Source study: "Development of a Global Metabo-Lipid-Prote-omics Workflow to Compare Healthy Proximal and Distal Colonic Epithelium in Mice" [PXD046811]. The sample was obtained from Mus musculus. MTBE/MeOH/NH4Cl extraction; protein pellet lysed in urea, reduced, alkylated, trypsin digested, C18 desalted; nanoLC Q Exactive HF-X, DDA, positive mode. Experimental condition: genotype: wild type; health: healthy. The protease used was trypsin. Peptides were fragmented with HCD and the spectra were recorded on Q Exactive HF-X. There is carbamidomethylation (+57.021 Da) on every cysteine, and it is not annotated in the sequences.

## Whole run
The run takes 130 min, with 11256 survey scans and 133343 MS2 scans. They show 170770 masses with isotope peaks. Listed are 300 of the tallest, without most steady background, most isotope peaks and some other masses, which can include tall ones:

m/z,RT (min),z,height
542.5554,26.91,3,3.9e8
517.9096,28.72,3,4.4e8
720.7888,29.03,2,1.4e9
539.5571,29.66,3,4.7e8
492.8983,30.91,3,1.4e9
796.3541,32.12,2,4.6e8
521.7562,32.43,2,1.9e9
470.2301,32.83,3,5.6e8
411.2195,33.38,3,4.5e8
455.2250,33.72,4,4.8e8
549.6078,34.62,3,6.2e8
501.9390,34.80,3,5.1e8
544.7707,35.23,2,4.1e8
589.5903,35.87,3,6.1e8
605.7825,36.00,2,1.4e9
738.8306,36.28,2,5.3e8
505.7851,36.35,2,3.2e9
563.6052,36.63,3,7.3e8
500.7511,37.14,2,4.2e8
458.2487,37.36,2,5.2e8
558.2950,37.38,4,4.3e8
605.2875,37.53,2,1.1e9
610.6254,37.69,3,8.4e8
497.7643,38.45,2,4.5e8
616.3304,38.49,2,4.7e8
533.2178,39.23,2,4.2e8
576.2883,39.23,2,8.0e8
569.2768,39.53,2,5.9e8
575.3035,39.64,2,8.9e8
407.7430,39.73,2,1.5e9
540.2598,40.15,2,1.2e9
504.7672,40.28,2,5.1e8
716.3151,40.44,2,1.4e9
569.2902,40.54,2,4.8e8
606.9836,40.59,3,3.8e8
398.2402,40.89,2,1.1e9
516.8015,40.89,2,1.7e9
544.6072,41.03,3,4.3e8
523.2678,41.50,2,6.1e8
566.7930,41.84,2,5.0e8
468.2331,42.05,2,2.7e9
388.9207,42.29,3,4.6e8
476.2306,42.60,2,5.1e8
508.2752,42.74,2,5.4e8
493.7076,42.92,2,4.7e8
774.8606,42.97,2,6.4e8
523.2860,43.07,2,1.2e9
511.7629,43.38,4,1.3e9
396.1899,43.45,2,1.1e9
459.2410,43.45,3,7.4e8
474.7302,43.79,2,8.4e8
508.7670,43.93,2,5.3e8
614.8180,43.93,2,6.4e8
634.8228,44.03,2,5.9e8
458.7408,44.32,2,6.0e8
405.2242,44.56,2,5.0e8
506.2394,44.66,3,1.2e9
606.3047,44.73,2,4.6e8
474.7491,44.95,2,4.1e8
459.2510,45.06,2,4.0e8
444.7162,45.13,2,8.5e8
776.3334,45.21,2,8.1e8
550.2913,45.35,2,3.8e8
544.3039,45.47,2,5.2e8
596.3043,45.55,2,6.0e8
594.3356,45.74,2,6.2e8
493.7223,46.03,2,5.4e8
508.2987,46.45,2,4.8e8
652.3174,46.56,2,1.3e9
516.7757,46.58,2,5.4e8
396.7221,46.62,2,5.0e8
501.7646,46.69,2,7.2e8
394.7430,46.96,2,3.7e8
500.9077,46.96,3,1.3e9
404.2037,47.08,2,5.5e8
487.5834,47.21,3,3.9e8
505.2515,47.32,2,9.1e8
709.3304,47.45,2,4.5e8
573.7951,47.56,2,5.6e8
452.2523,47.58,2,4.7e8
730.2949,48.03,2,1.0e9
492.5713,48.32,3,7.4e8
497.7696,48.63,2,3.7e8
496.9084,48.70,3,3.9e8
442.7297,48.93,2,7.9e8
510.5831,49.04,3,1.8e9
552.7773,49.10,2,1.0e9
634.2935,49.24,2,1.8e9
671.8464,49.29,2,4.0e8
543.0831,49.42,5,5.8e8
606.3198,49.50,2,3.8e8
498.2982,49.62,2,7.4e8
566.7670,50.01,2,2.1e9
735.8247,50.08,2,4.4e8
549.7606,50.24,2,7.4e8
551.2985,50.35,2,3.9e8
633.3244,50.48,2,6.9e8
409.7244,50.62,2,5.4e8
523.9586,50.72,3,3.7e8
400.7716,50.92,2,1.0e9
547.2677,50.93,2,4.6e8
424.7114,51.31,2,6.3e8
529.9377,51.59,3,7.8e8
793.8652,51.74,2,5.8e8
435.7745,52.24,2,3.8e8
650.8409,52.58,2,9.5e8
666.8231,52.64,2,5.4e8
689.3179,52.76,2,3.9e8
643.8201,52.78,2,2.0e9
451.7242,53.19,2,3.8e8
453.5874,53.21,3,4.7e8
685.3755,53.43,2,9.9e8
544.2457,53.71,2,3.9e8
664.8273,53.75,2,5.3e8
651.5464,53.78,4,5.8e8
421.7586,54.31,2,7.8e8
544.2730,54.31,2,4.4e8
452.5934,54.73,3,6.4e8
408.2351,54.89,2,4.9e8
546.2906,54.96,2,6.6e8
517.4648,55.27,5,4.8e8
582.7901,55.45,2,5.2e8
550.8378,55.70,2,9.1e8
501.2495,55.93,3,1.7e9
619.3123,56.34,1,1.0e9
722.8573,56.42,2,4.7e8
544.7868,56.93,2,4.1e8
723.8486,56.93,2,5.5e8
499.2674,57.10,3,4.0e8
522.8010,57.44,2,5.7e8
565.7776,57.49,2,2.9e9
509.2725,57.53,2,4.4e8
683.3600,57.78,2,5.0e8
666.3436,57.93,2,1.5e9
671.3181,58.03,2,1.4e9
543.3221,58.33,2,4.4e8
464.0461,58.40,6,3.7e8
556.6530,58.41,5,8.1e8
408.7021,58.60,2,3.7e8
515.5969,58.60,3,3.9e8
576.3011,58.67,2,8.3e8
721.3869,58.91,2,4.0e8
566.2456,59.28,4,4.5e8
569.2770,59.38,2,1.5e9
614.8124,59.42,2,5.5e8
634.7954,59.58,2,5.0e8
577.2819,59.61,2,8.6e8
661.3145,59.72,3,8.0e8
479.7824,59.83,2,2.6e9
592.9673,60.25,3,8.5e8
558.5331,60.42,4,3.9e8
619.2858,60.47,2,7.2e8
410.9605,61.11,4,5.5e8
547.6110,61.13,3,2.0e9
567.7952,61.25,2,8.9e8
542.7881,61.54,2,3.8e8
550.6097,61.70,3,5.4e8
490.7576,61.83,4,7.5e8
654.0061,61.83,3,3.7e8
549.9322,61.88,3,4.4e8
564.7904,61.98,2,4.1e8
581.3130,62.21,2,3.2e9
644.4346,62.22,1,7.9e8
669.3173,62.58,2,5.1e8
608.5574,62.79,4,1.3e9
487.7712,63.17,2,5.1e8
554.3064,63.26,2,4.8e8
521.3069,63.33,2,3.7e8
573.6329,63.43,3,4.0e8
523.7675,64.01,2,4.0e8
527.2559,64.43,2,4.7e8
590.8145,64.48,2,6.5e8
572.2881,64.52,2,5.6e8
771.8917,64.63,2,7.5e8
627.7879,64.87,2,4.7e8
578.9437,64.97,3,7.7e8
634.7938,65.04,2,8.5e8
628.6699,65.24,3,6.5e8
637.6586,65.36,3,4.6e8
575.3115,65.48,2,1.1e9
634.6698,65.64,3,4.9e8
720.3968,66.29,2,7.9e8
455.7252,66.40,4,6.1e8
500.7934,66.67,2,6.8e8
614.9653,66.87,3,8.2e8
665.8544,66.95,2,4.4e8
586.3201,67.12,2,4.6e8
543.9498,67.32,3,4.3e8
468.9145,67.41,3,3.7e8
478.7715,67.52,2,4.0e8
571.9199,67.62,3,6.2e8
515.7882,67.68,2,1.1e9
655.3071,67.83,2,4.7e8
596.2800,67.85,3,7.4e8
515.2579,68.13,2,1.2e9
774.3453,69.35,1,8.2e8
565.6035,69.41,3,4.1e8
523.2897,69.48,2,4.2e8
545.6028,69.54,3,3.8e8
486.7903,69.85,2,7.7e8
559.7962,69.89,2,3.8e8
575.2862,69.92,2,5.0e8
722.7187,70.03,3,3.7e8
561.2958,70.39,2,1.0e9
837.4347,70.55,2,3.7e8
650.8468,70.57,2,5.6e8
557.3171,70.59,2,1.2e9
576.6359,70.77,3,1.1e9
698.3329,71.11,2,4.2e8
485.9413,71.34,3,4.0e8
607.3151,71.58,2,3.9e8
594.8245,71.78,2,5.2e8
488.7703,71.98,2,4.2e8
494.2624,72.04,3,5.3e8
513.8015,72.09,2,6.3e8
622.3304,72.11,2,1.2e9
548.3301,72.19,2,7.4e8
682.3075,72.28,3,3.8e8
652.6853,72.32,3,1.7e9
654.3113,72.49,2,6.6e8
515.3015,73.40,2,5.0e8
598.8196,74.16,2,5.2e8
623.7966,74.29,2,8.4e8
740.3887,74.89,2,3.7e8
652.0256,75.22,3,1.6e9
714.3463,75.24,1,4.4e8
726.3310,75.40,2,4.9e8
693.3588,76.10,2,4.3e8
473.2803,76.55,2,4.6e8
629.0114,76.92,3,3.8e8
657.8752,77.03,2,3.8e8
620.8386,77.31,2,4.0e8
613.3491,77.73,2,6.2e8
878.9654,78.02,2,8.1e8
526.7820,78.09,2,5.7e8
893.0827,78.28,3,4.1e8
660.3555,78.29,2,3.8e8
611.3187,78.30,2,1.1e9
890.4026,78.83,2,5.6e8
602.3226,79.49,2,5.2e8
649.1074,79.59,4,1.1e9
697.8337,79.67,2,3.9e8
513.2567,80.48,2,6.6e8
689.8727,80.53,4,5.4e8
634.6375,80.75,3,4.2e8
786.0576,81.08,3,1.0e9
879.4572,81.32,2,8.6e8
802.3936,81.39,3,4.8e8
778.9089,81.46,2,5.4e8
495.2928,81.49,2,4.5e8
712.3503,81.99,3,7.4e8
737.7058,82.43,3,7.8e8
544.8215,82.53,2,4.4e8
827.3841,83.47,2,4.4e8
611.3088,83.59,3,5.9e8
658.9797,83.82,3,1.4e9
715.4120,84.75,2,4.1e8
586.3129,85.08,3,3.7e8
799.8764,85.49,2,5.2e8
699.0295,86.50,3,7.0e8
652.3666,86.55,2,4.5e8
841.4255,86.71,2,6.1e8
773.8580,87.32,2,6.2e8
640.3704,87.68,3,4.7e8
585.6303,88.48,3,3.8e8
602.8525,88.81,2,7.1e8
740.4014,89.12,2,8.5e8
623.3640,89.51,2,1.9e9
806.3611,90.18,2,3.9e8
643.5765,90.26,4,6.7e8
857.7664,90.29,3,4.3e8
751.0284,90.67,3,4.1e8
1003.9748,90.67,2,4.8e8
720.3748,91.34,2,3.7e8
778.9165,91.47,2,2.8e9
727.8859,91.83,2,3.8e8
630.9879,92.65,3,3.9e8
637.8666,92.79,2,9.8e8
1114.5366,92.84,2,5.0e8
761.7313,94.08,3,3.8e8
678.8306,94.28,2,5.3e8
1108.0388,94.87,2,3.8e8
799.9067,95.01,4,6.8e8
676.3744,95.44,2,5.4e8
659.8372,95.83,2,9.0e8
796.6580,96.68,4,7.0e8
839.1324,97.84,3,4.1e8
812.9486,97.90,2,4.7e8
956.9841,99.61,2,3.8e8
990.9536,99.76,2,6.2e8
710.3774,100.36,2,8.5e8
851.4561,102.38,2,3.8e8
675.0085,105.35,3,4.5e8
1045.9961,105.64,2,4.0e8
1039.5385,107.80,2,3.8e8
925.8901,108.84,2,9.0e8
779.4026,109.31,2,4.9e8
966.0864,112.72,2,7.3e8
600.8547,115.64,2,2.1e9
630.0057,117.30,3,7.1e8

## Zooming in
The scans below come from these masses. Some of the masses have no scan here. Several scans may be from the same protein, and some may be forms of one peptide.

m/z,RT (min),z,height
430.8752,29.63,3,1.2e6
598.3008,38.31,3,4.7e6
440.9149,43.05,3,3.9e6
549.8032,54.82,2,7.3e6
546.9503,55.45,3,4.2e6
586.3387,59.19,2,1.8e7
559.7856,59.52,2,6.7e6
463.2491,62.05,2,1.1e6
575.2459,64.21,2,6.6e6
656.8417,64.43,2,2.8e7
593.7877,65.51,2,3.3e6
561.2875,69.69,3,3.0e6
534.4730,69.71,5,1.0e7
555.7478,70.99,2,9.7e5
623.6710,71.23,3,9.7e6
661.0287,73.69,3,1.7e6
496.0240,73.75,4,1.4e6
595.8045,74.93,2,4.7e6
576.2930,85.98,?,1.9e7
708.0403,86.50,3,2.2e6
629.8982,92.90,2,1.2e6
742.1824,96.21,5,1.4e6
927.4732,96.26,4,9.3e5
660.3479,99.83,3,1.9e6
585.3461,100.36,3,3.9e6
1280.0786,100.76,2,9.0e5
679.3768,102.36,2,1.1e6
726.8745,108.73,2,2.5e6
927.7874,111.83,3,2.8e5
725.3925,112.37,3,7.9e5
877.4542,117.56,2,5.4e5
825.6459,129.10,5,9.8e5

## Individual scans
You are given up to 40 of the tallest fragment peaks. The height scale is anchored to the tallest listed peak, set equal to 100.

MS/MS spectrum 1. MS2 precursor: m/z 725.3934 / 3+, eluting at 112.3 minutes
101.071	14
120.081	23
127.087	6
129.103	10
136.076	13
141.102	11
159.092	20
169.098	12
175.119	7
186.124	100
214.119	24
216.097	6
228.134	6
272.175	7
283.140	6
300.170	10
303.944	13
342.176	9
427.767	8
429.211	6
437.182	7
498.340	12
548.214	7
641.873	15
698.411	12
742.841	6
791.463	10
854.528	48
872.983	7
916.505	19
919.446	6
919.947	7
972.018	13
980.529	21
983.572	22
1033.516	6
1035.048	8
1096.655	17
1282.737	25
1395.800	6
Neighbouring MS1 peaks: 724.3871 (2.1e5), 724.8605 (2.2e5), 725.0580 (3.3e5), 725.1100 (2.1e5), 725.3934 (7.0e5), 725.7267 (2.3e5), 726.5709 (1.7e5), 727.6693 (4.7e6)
Sequence: NVQSYWIWLEPMKPIIR via the M+1 peak
ID confidence: 0.90
Alternatives: none in contention
Fragment ions: {"175.119": "y1", "498.340": "y4", "854.528": "y7", "427.767": "y7^2", "983.572": "y8", "1096.655": "y9", "1282.737": "y10", "641.873": "y10^2", "698.411": "y11^2", "872.983": "y13^2", "916.505": "y14^2", "980.529": "y15^2", "214.119": "b2", "342.176": "b3", "429.211": "b4", "972.018": "y15-17^2", "186.124": "a2", "216.097": "int. QS", "228.134": "int. VQ", "272.175": "int. WI-28", "300.170": "int. WI", "437.182": "int. SYW", "101.071": "imm Q", "136.076": "imm Y", "159.092": "imm W"}

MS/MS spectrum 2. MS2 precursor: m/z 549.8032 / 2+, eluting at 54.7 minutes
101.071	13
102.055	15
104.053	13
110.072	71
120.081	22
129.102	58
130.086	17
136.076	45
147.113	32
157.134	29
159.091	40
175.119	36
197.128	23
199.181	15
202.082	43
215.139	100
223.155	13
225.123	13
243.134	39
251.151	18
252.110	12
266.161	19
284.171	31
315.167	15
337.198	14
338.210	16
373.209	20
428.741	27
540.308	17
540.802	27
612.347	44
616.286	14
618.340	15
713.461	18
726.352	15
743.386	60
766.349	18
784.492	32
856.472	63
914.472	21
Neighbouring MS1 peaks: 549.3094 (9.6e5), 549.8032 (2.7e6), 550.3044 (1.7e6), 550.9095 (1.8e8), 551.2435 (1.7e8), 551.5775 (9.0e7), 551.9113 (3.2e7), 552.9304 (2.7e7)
Sequence: EILMNTLHK
ID confidence: 0.99
Alternatives: none in contention
Source protein: von Willebrand factor A domain-containing protein 8 (Vwa8, Q8CC88)
Fragment ions: {"147.113": "y1", "284.171": "y2", "612.347": "y5", "743.386": "y6", "856.472": "y7", "428.741": "y7^2", "243.134": "b2", "129.102": "y1-18", "130.086": "y1-17", "266.161": "y2-18", "225.123": "b2-18", "338.210": "b3-18", "102.055": "a1", "215.139": "a2", "540.802": "prec-18^2", "223.155": "int. LH-28", "251.151": "int. LH", "104.053": "imm M", "110.072": "imm H"}

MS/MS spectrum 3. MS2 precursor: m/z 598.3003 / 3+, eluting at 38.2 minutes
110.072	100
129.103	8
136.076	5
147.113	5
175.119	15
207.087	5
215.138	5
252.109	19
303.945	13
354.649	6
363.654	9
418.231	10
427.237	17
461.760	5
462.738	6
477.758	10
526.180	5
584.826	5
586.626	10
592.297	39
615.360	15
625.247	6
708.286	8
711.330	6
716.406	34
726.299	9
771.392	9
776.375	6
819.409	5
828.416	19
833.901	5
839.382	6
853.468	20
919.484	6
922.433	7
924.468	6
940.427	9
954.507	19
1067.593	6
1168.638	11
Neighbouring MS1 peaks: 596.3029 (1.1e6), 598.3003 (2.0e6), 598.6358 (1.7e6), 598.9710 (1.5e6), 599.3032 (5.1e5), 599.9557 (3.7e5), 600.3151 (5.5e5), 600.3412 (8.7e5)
Sequence: HNNCVTLTHTNQVVR
ID confidence: 0.99
Alternatives: none in contention
Source protein: von Willebrand factor A domain-containing protein 8 (Vwa8, Q8CC88)
Fragment ions: {"175.119": "y1", "615.360": "y5", "716.406": "y6", "853.468": "y7", "427.237": "y7^2", "954.507": "y8", "477.758": "y8^2", "1067.593": "y9", "1168.638": "y10", "584.826": "y10^2", "771.392": "y13^2", "828.416": "y14^2", "252.109": "b2", "526.180": "b4", "625.247": "b5", "726.299": "b6", "363.654": "b6^2", "839.382": "b7", "940.427": "b8", "418.231": "y7-18^2", "819.409": "y14-18^2", "708.286": "b6-18", "354.649": "b6-18^2", "922.433": "b8-18", "592.297": "prec-18^3", "215.138": "int. TL", "110.072": "imm H"}

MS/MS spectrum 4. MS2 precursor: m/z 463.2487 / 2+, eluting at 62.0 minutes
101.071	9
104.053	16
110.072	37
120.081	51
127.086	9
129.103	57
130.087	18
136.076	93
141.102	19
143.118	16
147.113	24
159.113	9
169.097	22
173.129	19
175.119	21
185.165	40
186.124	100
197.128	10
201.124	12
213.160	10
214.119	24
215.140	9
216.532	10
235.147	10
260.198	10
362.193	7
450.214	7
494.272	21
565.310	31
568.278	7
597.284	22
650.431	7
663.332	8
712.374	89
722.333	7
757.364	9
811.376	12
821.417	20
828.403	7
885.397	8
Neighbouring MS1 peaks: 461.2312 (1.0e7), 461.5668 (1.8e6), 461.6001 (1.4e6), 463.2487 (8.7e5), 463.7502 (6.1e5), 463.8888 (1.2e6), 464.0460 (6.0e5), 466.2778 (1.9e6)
Sequence: NVFAGVYR
ID confidence: 0.98
Alternatives: none in contention
Source protein: Plasma membrane calcium-transporting ATPase 4 (Atp2b4, Q6Q477)
Fragment ions: {"175.119": "y1", "494.272": "y4", "565.310": "y5", "712.374": "y6", "214.119": "b2", "186.124": "a2", "120.081": "imm F", "136.076": "imm Y"}

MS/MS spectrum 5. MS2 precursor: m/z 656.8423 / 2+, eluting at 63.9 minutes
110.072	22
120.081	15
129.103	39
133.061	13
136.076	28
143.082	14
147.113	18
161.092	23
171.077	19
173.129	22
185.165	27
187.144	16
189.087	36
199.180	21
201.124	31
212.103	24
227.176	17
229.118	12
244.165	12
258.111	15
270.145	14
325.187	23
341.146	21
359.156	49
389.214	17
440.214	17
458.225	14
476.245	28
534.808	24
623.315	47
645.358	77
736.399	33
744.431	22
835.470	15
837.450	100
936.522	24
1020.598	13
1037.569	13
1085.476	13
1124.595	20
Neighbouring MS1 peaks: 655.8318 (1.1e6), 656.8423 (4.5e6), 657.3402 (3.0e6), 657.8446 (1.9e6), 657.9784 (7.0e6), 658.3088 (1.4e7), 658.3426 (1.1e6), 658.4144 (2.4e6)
Sequence: STSTVTLFSGGGAK
ID confidence: 0.99
Alternatives: none in contention
Source protein: Myocardial zonula adherens protein (Myzap, Q3UIJ9)
Fragment ions: {"147.113": "y1", "389.214": "y5", "476.245": "y6", "623.315": "y7", "736.399": "y8", "936.522": "y10", "1037.569": "y11", "1124.595": "y12", "189.087": "b2", "129.103": "y1-18", "201.124": "y2-17", "171.077": "b2-18", "258.111": "b3-18", "359.156": "b4-18", "458.225": "b5-18", "161.092": "a2", "120.081": "imm F"}

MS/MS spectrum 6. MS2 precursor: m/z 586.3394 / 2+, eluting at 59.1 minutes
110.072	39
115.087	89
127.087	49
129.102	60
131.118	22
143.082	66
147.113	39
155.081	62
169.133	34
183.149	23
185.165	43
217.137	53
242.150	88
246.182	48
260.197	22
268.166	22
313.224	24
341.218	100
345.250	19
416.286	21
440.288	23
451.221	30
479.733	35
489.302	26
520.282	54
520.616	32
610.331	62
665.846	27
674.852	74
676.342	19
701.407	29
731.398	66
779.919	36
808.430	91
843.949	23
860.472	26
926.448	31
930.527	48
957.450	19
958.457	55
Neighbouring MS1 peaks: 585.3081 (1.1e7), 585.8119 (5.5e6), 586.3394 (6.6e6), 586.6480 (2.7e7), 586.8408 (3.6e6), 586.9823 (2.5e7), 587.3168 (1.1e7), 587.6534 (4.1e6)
Sequence: IQTQIDVINK
ID confidence: 0.90
Alternatives: none in contention
Source protein: a variant or close relative of Plasma membrane calcium-transporting ATPase 4 (Atp2b4, Q6Q477)
Fragment ions: {"147.113": "y1", "701.407": "y6", "930.527": "y8", "242.150": "b2", "129.102": "y1-18"}

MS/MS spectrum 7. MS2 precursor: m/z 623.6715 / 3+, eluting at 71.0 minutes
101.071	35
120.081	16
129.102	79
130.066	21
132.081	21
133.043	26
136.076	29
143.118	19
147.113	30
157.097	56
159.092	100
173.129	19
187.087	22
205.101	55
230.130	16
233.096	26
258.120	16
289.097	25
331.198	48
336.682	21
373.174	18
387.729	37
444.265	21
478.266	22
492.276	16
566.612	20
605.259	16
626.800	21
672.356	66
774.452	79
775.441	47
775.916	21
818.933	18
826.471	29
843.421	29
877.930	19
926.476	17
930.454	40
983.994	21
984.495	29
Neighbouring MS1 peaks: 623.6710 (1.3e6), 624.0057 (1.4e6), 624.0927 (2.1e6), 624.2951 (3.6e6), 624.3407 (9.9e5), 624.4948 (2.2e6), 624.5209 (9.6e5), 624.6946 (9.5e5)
Sequence: LKTSPIEGLSGNPADLEK
ID confidence: 0.90
Alternatives: none in contention
Source protein: Plasma membrane calcium-transporting ATPase 4 (Atp2b4, Q6Q477)
Fragment ions: {"147.113": "y1", "672.356": "y6", "336.682": "y6^2", "843.421": "y8", "930.454": "y9", "826.471": "b8", "129.102": "y1-18"}

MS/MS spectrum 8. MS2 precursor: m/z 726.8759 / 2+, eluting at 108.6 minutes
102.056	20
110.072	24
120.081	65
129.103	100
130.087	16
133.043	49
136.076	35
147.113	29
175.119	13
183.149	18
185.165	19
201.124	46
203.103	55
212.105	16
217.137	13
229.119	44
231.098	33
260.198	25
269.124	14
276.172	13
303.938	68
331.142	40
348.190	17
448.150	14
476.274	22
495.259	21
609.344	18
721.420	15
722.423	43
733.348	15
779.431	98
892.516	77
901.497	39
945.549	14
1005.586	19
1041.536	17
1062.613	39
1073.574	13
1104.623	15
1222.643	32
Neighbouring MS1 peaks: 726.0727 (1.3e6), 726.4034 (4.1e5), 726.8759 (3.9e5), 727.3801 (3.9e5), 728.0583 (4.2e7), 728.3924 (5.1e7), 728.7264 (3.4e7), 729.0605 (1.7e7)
Sequence: TECGLLGFVTDLK
ID confidence: 0.99
Alternatives: none in contention
Source protein: Plasma membrane calcium-transporting ATPase 4 (Atp2b4, Q6Q477)
Fragment ions: {"147.113": "y1", "260.198": "y2", "476.274": "y4", "779.431": "y7", "892.516": "y8", "1062.613": "y10", "1222.643": "y11", "231.098": "b2", "448.150": "b4", "129.103": "y1-18", "130.087": "y1-17", "203.103": "a2", "201.124": "int. VT", "229.119": "int. DL", "331.142": "int. CGL", "348.190": "int. FVT", "102.056": "imm E", "120.081": "imm F", "133.043": "imm C(cam)"}

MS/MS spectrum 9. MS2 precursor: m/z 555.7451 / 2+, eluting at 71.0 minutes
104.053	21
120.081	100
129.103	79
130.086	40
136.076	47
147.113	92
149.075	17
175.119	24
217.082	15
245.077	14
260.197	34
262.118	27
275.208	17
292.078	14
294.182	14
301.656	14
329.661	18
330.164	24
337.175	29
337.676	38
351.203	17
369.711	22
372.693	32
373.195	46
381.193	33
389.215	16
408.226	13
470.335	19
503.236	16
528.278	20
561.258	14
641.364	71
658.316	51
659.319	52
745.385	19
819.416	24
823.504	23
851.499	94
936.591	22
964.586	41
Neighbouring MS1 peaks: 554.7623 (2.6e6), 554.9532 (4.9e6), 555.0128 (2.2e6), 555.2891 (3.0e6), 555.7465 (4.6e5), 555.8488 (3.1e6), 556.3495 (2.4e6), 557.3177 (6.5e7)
Sequence: MCWQFNPK
ID confidence: 0.90
Alternatives: none in contention
Source protein: Insulin receptor (Insr, P15208)
Fragment ions: {"147.113": "y1", "819.416": "y6", "292.078": "b2", "129.103": "y1-18", "130.086": "y1-17", "104.053": "imm M", "120.081": "imm F"}

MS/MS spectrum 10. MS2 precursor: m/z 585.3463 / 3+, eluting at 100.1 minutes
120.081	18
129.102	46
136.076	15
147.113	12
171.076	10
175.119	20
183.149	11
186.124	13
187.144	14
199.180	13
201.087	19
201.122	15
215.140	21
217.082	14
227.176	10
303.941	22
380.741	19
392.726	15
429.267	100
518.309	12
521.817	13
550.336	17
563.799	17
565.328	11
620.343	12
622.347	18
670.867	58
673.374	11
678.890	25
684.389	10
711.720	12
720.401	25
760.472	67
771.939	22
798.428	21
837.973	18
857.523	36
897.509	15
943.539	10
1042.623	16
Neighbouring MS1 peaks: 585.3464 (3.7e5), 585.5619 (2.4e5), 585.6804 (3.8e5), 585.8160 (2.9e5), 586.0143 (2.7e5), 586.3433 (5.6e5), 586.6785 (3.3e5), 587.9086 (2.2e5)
Sequence: NVDKVLEVPPIVYLR
ID confidence: 0.90
Alternatives: none in contention
Source protein: Cytosolic acyl coenzyme A thioester hydrolase (Acot7, Q91V12)
Fragment ions: {"175.119": "y1", "550.336": "y4", "760.472": "y6", "380.741": "y6^2", "857.523": "y7", "429.267": "y7^2", "798.428": "b7", "897.509": "b8", "186.124": "a2", "136.076": "imm Y"}

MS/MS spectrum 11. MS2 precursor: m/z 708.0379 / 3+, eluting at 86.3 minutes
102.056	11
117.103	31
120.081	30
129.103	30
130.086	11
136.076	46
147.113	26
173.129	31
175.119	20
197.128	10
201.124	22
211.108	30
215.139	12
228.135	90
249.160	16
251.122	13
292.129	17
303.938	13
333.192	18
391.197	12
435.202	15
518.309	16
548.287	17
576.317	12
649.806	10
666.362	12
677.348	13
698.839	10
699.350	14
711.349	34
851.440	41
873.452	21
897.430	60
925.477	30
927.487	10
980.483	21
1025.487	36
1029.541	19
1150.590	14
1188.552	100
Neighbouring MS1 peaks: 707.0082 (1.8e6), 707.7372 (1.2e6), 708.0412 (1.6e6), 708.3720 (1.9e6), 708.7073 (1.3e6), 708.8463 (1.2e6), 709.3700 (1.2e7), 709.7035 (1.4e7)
Sequence: LKGYNPAEVGLEGQGYLWK
ID confidence: 0.99
Alternatives: none in contention
Source protein: Translation initiation factor eIF2B subunit epsilon (Eif2b5, Q8CHW4)
Fragment ions: {"147.113": "y1", "333.192": "y2", "666.362": "y5", "851.440": "y7", "980.483": "y8", "1150.590": "y10", "576.317": "b5", "873.452": "b8", "1029.541": "b10", "129.103": "y1-18", "130.086": "y1-17", "102.056": "imm E", "136.076": "imm Y"}

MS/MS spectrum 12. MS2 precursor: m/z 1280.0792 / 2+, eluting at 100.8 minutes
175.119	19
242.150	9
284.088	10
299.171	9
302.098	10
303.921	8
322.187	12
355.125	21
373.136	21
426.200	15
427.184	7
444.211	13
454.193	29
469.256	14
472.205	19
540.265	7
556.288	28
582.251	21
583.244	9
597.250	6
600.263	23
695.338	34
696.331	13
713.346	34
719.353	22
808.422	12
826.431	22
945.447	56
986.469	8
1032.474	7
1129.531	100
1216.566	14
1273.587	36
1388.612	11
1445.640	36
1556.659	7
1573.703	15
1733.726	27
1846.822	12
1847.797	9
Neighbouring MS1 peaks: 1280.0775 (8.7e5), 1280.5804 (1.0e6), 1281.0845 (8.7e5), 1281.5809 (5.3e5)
Sequence: EGDAVQLLCQGDGSPSPEYSFFR
ID confidence: 0.99
Alternatives: none in contention
Source protein: Basal cell adhesion molecule (Bcam, Q9R069)
Fragment ions: {"175.119": "y1", "322.187": "y2", "469.256": "y3", "556.288": "y4", "719.353": "y5", "945.447": "y7", "1032.474": "y8", "1129.531": "y9", "1216.566": "y10", "1273.587": "y11", "1388.612": "y12", "1445.640": "y13", "1573.703": "y14", "1733.726": "y15", "1846.822": "y16", "302.098": "b3", "373.136": "b4", "472.205": "b5", "600.263": "b6", "713.346": "b7", "826.431": "b8", "986.469": "b9", "1556.659": "y14-17", "284.088": "b3-18", "355.125": "b4-18", "454.193": "b5-18", "582.251": "b6-18", "695.338": "b7-18", "808.422": "b8-18", "444.211": "a5", "242.150": "int. QL", "299.171": "int. AVQ"}

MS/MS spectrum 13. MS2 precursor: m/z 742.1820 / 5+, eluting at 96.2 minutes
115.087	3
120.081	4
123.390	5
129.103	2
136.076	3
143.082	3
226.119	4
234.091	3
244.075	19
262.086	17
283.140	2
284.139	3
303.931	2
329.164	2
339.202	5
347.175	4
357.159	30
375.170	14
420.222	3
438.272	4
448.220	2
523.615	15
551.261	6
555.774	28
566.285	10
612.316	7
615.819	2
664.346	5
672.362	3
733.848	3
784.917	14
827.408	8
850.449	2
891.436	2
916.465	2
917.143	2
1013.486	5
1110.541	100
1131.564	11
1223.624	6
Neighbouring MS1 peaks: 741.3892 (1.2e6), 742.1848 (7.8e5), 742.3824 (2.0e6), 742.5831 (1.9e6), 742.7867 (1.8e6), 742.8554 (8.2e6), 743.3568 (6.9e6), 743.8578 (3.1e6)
Sequence: AASAFFTYVSLNQEGKPMPVPQLVPETEDEKKR
ID confidence: 0.90
Alternatives: none in contention
Source protein: Cytosolic acyl coenzyme A thioester hydrolase (Acot7, Q91V12)
Fragment ions: {"1131.564": "y9", "566.285": "y9^2", "615.819": "y10^2", "672.362": "y11^2", "784.917": "y13^2", "523.615": "y13^3", "917.143": "y24^3", "143.082": "b2", "448.220": "b5", "283.140": "b4-18", "115.087": "a2", "420.222": "a5", "339.202": "int. PQL", "438.272": "int. VPQL", "120.081": "imm F", "136.076": "imm Y"}

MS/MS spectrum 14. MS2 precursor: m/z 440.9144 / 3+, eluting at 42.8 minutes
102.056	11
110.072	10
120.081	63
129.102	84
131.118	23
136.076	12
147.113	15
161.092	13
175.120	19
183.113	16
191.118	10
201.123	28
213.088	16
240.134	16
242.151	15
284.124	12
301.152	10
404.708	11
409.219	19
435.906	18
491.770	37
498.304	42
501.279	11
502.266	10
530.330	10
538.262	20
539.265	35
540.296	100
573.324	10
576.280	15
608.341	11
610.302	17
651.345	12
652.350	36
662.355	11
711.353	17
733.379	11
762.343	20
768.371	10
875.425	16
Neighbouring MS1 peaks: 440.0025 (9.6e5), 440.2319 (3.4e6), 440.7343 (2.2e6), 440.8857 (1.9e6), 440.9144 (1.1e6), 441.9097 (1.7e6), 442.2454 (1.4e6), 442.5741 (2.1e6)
Sequence: IQPPEKEGGLPR
ID confidence: 0.90
Alternatives: none in contention
Source protein: Plasma membrane calcium-transporting ATPase 4 (Atp2b4, Q6Q477)
Fragment ions: {"175.120": "y1", "491.770": "y9^2", "540.296": "y10^2", "242.151": "b2", "102.056": "imm E"}

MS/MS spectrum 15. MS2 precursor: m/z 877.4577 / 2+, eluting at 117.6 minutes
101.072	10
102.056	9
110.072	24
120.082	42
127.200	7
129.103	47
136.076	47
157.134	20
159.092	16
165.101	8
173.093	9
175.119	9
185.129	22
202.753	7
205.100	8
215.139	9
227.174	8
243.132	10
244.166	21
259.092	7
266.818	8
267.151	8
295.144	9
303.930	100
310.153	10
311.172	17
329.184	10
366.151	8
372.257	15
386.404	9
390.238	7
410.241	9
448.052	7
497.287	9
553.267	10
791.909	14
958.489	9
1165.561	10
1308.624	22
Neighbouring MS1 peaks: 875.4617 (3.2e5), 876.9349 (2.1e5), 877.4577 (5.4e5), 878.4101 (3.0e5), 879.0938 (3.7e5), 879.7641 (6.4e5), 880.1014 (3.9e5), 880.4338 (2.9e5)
Sequence: not identified

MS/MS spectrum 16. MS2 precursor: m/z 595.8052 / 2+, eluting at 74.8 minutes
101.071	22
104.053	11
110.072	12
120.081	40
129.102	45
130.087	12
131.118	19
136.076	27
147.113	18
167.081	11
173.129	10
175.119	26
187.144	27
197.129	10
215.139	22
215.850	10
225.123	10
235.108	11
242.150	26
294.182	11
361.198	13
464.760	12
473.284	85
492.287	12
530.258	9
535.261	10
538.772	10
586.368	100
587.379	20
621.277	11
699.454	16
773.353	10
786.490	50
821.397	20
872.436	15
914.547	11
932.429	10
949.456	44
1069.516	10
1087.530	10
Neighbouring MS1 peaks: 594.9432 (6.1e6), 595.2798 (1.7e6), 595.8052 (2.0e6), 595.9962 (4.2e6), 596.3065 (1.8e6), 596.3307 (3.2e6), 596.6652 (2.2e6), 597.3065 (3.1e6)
Sequence: LQQSLMEWR
ID confidence: 0.99
Alternatives: none in contention
Source protein: von Willebrand factor A domain-containing protein 8 (Vwa8, Q8CC88)
Fragment ions: {"175.119": "y1", "361.198": "y2", "621.277": "y4", "821.397": "y6", "949.456": "y7", "242.150": "b2", "932.429": "y7-17", "530.258": "y8-18^2", "225.123": "b2-17", "101.071": "imm Q", "104.053": "imm M"}

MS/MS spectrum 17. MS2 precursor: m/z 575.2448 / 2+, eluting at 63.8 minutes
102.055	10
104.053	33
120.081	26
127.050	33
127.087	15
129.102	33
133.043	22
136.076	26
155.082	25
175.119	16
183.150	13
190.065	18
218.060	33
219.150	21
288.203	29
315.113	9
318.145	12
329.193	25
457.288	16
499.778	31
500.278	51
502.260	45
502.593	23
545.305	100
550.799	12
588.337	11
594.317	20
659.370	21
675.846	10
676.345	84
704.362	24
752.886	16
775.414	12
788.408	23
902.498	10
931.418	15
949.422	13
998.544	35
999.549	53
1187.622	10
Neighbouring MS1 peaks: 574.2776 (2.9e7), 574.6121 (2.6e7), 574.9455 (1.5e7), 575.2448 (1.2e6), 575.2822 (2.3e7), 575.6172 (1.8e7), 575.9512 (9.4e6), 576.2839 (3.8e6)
Sequence: not identified

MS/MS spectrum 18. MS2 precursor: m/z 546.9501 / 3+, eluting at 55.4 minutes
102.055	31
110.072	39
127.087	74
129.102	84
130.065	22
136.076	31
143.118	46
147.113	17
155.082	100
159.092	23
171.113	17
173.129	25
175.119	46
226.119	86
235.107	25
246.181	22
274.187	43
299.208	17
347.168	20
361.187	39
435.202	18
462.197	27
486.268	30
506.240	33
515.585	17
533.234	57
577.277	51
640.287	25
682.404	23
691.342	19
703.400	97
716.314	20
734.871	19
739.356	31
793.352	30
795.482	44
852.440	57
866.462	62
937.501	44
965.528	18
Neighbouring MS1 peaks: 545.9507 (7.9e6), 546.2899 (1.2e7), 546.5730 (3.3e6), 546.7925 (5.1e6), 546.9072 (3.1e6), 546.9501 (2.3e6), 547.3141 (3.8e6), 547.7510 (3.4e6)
Sequence: VAAGAQIHQSLLCDR
ID confidence: 0.60
Alternatives: other (0.40)
Source protein: Translation initiation factor eIF2B subunit epsilon (Eif2b5, Q8CHW4), if the peptide is right
Fragment ions: {"175.119": "y1", "734.871": "y13^2", "171.113": "b2", "506.240": "y8-17^2", "143.118": "a2", "110.072": "imm H"}
Likely co-fragmented peptide: GPAYGLSAEVK, charge 2, m/z 546.29; its peaks: y1 147.113, b2 155.082, b3 226.119, y2 246.181, y7 703.400, y8 866.462, y9 937.501

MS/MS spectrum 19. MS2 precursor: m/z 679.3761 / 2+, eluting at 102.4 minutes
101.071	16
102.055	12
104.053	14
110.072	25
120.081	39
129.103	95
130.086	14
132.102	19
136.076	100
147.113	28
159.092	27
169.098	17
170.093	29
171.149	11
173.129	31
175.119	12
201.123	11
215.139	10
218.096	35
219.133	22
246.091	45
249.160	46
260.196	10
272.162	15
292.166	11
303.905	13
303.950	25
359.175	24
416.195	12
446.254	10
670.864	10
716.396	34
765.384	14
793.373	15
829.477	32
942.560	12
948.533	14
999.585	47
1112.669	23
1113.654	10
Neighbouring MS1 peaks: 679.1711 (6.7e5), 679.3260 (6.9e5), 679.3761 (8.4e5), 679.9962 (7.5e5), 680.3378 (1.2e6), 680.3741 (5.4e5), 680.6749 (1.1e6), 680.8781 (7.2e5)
Sequence: NMLGLLGNVAEVK
ID confidence: 0.90
Alternatives: none in contention
Source protein: Protein zer-1 homolog (Zer1, Q80ZJ6)
Fragment ions: {"147.113": "y1", "716.396": "y7", "829.477": "y8", "942.560": "y9", "999.585": "y10", "1112.669": "y11", "246.091": "b2", "359.175": "b3", "416.195": "b4", "129.103": "y1-18", "130.086": "y1-17", "218.096": "a2", "670.864": "prec-17^2", "102.055": "imm E", "104.053": "imm M"}

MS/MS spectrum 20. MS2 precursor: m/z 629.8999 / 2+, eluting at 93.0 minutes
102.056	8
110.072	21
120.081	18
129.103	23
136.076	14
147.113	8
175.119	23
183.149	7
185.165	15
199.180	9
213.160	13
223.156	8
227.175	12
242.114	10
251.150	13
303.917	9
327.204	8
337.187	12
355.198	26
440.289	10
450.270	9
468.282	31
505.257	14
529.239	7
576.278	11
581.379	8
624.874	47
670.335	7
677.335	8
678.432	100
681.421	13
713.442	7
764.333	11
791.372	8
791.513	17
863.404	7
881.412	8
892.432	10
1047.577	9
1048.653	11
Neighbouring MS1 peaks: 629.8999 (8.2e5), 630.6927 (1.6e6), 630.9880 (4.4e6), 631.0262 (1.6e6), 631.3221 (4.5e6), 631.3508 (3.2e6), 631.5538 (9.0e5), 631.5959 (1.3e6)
Sequence: IPGSIIPPPLVR
ID confidence: 0.90
Alternatives: none in contention
Source protein: Transcriptional repressor p66 alpha (Gatad2a, Q8CHY6)
Fragment ions: {"175.119": "y1", "581.379": "y5", "791.513": "y7", "1048.653": "y10", "355.198": "b4", "468.282": "b5", "337.187": "b4-18", "450.270": "b5-18", "183.149": "a2", "327.204": "a4", "440.289": "a5", "185.165": "int. LV-28", "199.180": "int. II-28", "213.160": "int. LV", "227.175": "int. II", "242.114": "int. PGS"}

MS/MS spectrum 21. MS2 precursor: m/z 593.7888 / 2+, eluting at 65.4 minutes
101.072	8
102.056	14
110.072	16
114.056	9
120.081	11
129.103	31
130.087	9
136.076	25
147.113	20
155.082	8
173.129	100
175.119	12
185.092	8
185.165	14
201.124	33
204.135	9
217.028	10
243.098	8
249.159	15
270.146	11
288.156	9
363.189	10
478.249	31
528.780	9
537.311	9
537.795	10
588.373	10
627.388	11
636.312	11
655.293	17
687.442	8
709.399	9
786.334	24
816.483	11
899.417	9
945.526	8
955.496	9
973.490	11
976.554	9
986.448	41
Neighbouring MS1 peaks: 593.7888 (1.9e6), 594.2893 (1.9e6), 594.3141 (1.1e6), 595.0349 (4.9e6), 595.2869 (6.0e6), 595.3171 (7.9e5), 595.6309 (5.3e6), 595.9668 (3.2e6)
Sequence: SLSLMYESEK
ID confidence: 0.99
Alternatives: none in contention
Source protein: Synaptosomal-associated protein 29 (Snap29, Q9ERB0)
Fragment ions: {"147.113": "y1", "363.189": "y3", "655.293": "y5", "786.334": "y6", "899.417": "y7", "986.448": "y8", "201.124": "b2", "288.156": "b3", "129.103": "y1-18", "130.087": "y1-17", "270.146": "b3-18", "173.129": "a2", "102.056": "imm E", "136.076": "imm Y"}

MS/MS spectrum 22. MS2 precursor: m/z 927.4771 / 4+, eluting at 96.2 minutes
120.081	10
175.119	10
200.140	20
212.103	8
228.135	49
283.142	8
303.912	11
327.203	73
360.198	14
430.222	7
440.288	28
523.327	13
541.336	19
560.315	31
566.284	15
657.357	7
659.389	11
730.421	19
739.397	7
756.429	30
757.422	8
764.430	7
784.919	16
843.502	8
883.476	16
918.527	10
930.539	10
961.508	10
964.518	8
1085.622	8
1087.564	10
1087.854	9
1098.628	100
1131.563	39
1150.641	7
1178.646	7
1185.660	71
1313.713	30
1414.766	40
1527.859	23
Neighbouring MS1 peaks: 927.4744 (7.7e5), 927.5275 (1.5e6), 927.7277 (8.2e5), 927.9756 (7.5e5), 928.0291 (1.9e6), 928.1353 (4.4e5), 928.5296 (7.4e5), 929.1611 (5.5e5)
Same neutral mass as scan 13, in a different charge state and at about the same time. The peaks in common include scan 13's y9, y9^2 and y13^2.
Sequence: AASAFFTYVSLNQEGKPMPVPQLVPETEDEKKR
ID confidence: 0.60
Alternatives: other (0.40)
Source protein: Cytosolic acyl coenzyme A thioester hydrolase (Acot7, Q91V12), if the peptide is right
Fragment ions: {"175.119": "y1", "1131.563": "y9", "566.284": "y9^2", "784.919": "y13^2", "657.357": "y5-18", "212.103": "b3-18", "283.142": "b4-18", "120.081": "imm F"}
Likely co-fragmented peptide: NIVLTQSPASLAVSLGQR, charge 2, m/z 927.53; its peaks: b2 228.135, b3 327.203, y3 360.198, b4 440.288, b5 541.336, y5 560.315, y7 730.421, b7 756.429, y8 843.502, y9 930.539, y11 1098.628, y12 1185.660, y13 1313.713, y14 1414.766, y15 1527.859

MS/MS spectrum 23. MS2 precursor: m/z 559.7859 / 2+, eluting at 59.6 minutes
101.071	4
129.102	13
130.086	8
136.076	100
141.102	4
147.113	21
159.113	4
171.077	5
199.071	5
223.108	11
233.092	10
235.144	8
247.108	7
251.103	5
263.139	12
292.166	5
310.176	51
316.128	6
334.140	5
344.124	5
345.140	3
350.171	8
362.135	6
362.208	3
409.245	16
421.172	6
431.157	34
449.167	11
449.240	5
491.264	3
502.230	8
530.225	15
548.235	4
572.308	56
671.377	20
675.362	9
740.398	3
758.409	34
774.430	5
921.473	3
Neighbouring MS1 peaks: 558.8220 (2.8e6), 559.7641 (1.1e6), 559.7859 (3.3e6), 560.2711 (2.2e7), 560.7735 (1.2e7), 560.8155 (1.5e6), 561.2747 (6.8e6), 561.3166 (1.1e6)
Sequence: TDQVCINLR
ID confidence: 0.90
Alternatives: none in contention
Source protein: EGF-containing fibulin-like extracellular matrix protein 1 (Efemp1, Q8BPB5)
Fragment ions: {"675.362": "y5", "774.430": "y6", "345.140": "b3", "199.071": "b2-18", "101.071": "imm Q"}

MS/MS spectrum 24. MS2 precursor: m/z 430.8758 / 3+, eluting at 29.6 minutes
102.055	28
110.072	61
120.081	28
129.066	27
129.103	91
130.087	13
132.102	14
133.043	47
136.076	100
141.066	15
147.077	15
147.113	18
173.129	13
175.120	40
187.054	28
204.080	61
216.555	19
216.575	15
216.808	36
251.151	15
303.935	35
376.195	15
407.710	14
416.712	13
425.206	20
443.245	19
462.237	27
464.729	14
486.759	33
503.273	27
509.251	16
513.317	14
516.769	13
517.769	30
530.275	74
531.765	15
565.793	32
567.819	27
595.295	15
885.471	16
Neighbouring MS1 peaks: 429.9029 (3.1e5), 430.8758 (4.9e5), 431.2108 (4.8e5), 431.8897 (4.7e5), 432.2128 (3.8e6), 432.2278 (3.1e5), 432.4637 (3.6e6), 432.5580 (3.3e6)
Sequence: CASSAGRPKEDL
ID confidence: 0.90
Alternatives: none in contention
Source protein: Inactive C-alpha-formylglycine-generating enzyme 2 (Sumf2, Q8BPG6)
Fragment ions: {"132.102": "y1", "885.471": "y8", "443.245": "y8^2", "486.759": "y9^2", "530.275": "y10^2", "565.793": "y11^2", "133.043": "a1", "204.080": "a2", "102.055": "imm E"}

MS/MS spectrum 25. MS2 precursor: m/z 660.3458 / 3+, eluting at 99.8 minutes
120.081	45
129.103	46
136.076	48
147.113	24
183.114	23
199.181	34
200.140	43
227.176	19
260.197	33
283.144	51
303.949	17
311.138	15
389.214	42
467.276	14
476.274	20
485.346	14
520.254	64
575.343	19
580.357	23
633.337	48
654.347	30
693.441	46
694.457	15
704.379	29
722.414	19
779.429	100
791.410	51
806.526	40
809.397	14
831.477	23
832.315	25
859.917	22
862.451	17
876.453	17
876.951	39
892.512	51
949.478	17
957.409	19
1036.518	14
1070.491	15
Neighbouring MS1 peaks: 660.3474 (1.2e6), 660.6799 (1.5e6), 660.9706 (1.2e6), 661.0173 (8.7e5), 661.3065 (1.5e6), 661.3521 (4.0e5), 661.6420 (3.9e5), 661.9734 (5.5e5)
Compared with scan 8, the neutral mass is about 526.28 Da heavier. Shared peaks include that scan's y1, y2, y4, y7 and y8.
Sequence: QVGNKTECGLLGFVTDLK
ID confidence: 0.90
Alternatives: none in contention
Source protein: Plasma membrane calcium-transporting ATPase 4 (Atp2b4, Q6Q477)
Fragment ions: {"147.113": "y1", "260.197": "y2", "476.274": "y4", "575.343": "y5", "722.414": "y6", "779.429": "y7", "892.512": "y8", "876.453": "y16^2", "129.103": "y1-18", "957.409": "b9-17", "1070.491": "b10-17", "200.140": "a2", "654.347": "prec-18^3", "120.081": "imm F"}
Likely co-fragmented peptide: YFDSFGDLSSASAIMGNAK, charge 3, m/z 660.97; its peaks: b2 311.138, y4 389.214, y5 520.254, y6 633.337, y7 704.379, y8 791.410, b7 832.315, y9 862.451, y10 949.478

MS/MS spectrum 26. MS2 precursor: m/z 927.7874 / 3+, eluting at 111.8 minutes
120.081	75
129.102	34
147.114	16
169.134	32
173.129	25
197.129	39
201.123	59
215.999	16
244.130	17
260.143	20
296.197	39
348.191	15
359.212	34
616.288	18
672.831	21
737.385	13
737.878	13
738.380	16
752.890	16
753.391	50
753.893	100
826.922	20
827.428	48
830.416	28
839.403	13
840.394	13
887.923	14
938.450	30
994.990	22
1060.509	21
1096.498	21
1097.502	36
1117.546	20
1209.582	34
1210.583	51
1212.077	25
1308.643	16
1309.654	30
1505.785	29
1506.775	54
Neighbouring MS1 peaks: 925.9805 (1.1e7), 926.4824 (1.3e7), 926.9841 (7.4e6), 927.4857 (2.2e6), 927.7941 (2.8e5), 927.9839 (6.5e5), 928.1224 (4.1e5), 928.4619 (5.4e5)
Sequence: MKVPDVLFYDNVQHMVVMEDMLK
ID confidence: 0.60
Alternatives: other (0.40)
Source protein: von Willebrand factor A domain-containing protein 8 (Vwa8, Q8CC88), if the peptide is right
Fragment ions: {"147.114": "y1", "1212.077": "y20^2", "260.143": "b2", "359.212": "b3", "129.102": "y1-18", "1097.502": "y18-17^2", "120.081": "imm F"}

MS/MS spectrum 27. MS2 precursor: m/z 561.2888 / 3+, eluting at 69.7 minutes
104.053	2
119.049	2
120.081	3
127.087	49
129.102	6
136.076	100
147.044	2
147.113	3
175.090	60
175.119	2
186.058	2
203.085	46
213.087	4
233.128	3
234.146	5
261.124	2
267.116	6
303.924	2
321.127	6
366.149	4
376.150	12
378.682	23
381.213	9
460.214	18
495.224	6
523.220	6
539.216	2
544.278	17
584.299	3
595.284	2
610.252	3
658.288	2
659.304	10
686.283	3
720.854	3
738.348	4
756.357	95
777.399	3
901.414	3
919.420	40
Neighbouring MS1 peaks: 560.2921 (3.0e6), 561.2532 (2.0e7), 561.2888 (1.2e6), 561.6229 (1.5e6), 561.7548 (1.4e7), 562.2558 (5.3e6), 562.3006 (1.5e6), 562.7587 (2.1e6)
Sequence: RAPCVLNIYYEQR
ID confidence: 0.55
Alternatives: other (0.45)
Source protein: Ubiquinone biosynthesis protein COQ4 homolog, mitochondrial (Coq4, Q8BGB8), if the peptide is right
Fragment ions: {"175.119": "y1", "595.284": "y4", "584.299": "b5", "136.076": "imm Y"}
Likely co-fragmented peptide: AMYPDYFSK, charge 2, m/z 561.25; its peaks: y1 147.113, b2 203.085, y2 234.146, b3 366.149, y3 381.213, y4 544.278, y5 659.304, y6 756.357, y7 919.420

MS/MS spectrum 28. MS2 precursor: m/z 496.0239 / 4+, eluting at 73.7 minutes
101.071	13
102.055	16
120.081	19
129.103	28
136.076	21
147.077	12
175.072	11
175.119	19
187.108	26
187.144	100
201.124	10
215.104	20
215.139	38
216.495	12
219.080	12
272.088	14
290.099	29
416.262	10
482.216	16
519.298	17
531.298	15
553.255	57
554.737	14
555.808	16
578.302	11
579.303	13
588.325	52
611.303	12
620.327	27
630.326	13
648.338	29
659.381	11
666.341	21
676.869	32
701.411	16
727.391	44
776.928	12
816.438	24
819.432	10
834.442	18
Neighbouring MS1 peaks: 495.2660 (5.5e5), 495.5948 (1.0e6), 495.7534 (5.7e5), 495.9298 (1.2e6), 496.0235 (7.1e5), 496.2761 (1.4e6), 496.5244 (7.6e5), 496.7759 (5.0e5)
Sequence: TLVDVTLENSHIKDQIR
ID confidence: 0.99
Alternatives: none in contention
Source protein: Myocardial zonula adherens protein (Myzap, Q3UIJ9)
Fragment ions: {"175.119": "y1", "416.262": "y3", "659.381": "y5", "555.808": "y9^2", "620.327": "y10^2", "676.869": "y11^2", "727.391": "y12^2", "776.928": "y13^2", "834.442": "y14^2", "215.139": "b2", "187.144": "a2", "101.071": "imm Q", "102.055": "imm E"}
Likely co-fragmented peptide: SSDLGGLWR, charge 2, m/z 495.75; its peaks: b2 175.072, b3 290.099, y5 588.325, y6 701.411, y7 816.438

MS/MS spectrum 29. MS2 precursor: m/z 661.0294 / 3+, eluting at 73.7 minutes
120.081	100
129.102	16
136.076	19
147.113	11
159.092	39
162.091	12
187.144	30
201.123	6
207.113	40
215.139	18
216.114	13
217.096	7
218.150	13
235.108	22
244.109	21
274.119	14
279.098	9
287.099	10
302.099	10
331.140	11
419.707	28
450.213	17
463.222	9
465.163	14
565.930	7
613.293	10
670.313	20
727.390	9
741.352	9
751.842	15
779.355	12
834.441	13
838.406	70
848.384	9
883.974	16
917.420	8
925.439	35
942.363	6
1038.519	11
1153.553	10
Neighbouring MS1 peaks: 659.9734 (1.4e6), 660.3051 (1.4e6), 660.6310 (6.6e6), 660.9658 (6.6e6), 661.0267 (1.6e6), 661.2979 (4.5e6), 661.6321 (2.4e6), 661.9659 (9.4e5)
Same neutral mass as scan 28, in a different charge state and at about the same time. The peaks in common include scan 28's b2, y12^2 and y14^2.
Sequence: TLVDVTLENSHIKDQIR
ID confidence: 0.60
Alternatives: other (0.40)
Source protein: Myocardial zonula adherens protein (Myzap, Q3UIJ9), if the peptide is right
Fragment ions: {"727.390": "y12^2", "834.441": "y14^2", "883.974": "y15^2", "215.139": "b2", "187.144": "a2"}
Likely co-fragmented peptide: FSGWYDADLSPAGHEEAK, charge 3, m/z 660.63; its peaks: y1 147.113, y2 218.150, b2 235.108, y5 613.293, y6 670.313, y7 741.352, y8 838.406, y9 925.439, b8 942.363, y10 1038.519, y11 1153.553

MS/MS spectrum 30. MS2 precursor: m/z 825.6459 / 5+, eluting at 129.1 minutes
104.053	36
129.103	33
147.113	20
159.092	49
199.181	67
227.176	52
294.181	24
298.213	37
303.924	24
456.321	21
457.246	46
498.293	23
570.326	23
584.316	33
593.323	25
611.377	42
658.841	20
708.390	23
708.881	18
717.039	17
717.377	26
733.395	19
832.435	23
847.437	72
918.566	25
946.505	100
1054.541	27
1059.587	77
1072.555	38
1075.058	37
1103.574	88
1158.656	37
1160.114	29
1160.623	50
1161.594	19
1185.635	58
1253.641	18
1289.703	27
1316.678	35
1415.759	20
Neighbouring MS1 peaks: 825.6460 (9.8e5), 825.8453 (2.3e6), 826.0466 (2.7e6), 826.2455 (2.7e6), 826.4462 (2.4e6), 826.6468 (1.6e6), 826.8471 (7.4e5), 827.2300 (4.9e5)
Sequence: IIALAEPPIVGSTTQQWLGPEFLTMFFFHHMKPLVK
ID confidence: 0.90
Alternatives: none in contention
Source protein: von Willebrand factor A domain-containing protein 8 (Vwa8, Q8CC88)
Fragment ions: {"147.113": "y1", "456.321": "y4", "1075.058": "y17^2", "717.039": "y17^3", "1103.574": "y18^2", "1160.114": "y19^2", "227.176": "b2", "298.213": "b3", "611.377": "b6", "918.566": "b9", "129.103": "y1-18", "199.181": "a2", "104.053": "imm M", "159.092": "imm W", "717.377": "y17^3 13C", "1160.623": "y19^2 13C"}

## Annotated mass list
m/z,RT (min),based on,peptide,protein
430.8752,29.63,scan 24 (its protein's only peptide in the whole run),CASSAGRPKEDL,Sumf2 (rests on one peptide)
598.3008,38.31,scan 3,HNNCVTLTHTNQVVR,Vwa8
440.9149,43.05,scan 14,IQPPEKEGGLPR,Atp2b4
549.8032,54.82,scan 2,EILMNTLHK,Vwa8
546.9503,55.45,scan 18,VAAGAQIHQSLLCDR (uncertain),"Eif2b5, if the peptide is right"
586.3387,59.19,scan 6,IQTQIDVINK,a variant or close relative of Atp2b4
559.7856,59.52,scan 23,TDQVCINLR,Efemp1
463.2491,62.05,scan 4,NVFAGVYR,Atp2b4
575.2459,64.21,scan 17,not assigned,-
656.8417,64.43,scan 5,STSTVTLFSGGGAK,Myzap
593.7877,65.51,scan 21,SLSLMYESEK,Snap29
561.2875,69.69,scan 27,RAPCVLNIYYEQR (uncertain),"Coq4, if the peptide is right"
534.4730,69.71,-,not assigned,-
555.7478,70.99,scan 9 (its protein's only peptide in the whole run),MCWQFNPK,Insr (rests on one peptide)
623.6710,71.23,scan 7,LKTSPIEGLSGNPADLEK,Atp2b4
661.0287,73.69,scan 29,TLVDVTLENSHIKDQIR (uncertain),"Myzap, if the peptide is right"
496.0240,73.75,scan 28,TLVDVTLENSHIKDQIR,Myzap
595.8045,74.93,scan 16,LQQSLMEWR,Vwa8
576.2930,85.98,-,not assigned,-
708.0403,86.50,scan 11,LKGYNPAEVGLEGQGYLWK,Eif2b5
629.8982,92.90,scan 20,IPGSIIPPPLVR,Gatad2a
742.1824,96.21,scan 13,AASAFFTYVSLNQEGKPMPVPQLVPETEDEKKR,Acot7
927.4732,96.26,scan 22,AASAFFTYVSLNQEGKPMPVPQLVPETEDEKKR (uncertain),"Acot7, if the peptide is right"
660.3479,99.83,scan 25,QVGNKTECGLLGFVTDLK,Atp2b4
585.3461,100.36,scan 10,NVDKVLEVPPIVYLR,Acot7
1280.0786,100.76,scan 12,EGDAVQLLCQGDGSPSPEYSFFR,Bcam
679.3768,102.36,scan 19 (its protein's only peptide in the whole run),NMLGLLGNVAEVK,Zer1 (rests on one peptide)
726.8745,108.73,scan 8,TECGLLGFVTDLK,Atp2b4
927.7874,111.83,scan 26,MKVPDVLFYDNVQHMVVMEDMLK (uncertain),"Vwa8, if the peptide is right"
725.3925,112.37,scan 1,NVQSYWIWLEPMKPIIR via the M+1 peak,-
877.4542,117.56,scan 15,not assigned,-
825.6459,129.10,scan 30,IIALAEPPIVGSTTQQWLGPEFLTMFFFHHMKPLVK,Vwa8

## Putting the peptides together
- Scans 2, 3, 16 and 30: 4 peptides of von Willebrand factor A domain-containing protein 8 (Vwa8, Q8CC88). These scans cover residues 577-612, 1013-1021, 1412-1426 and 1517-1525 of its 1905 residues. Scan 26 may belong here too.
- Scans 4, 6, 7, 8, 14 and 25: 6 peptides of Plasma membrane calcium-transporting ATPase 4 (Atp2b4, Q6Q477) or of its close relatives.
- Scans 5 and 28: 2 peptides of Myocardial zonula adherens protein (Myzap, Q3UIJ9). These scans cover residues 4-17 and 177-193 of its 466 residues. Scan 29 may belong here too.
- Scans 10 and 13: 2 peptides of Cytosolic acyl coenzyme A thioester hydrolase (Acot7, Q91V12). These scans cover residues 170-184 and 326-358 of its 381 residues. Scan 22 may belong here too.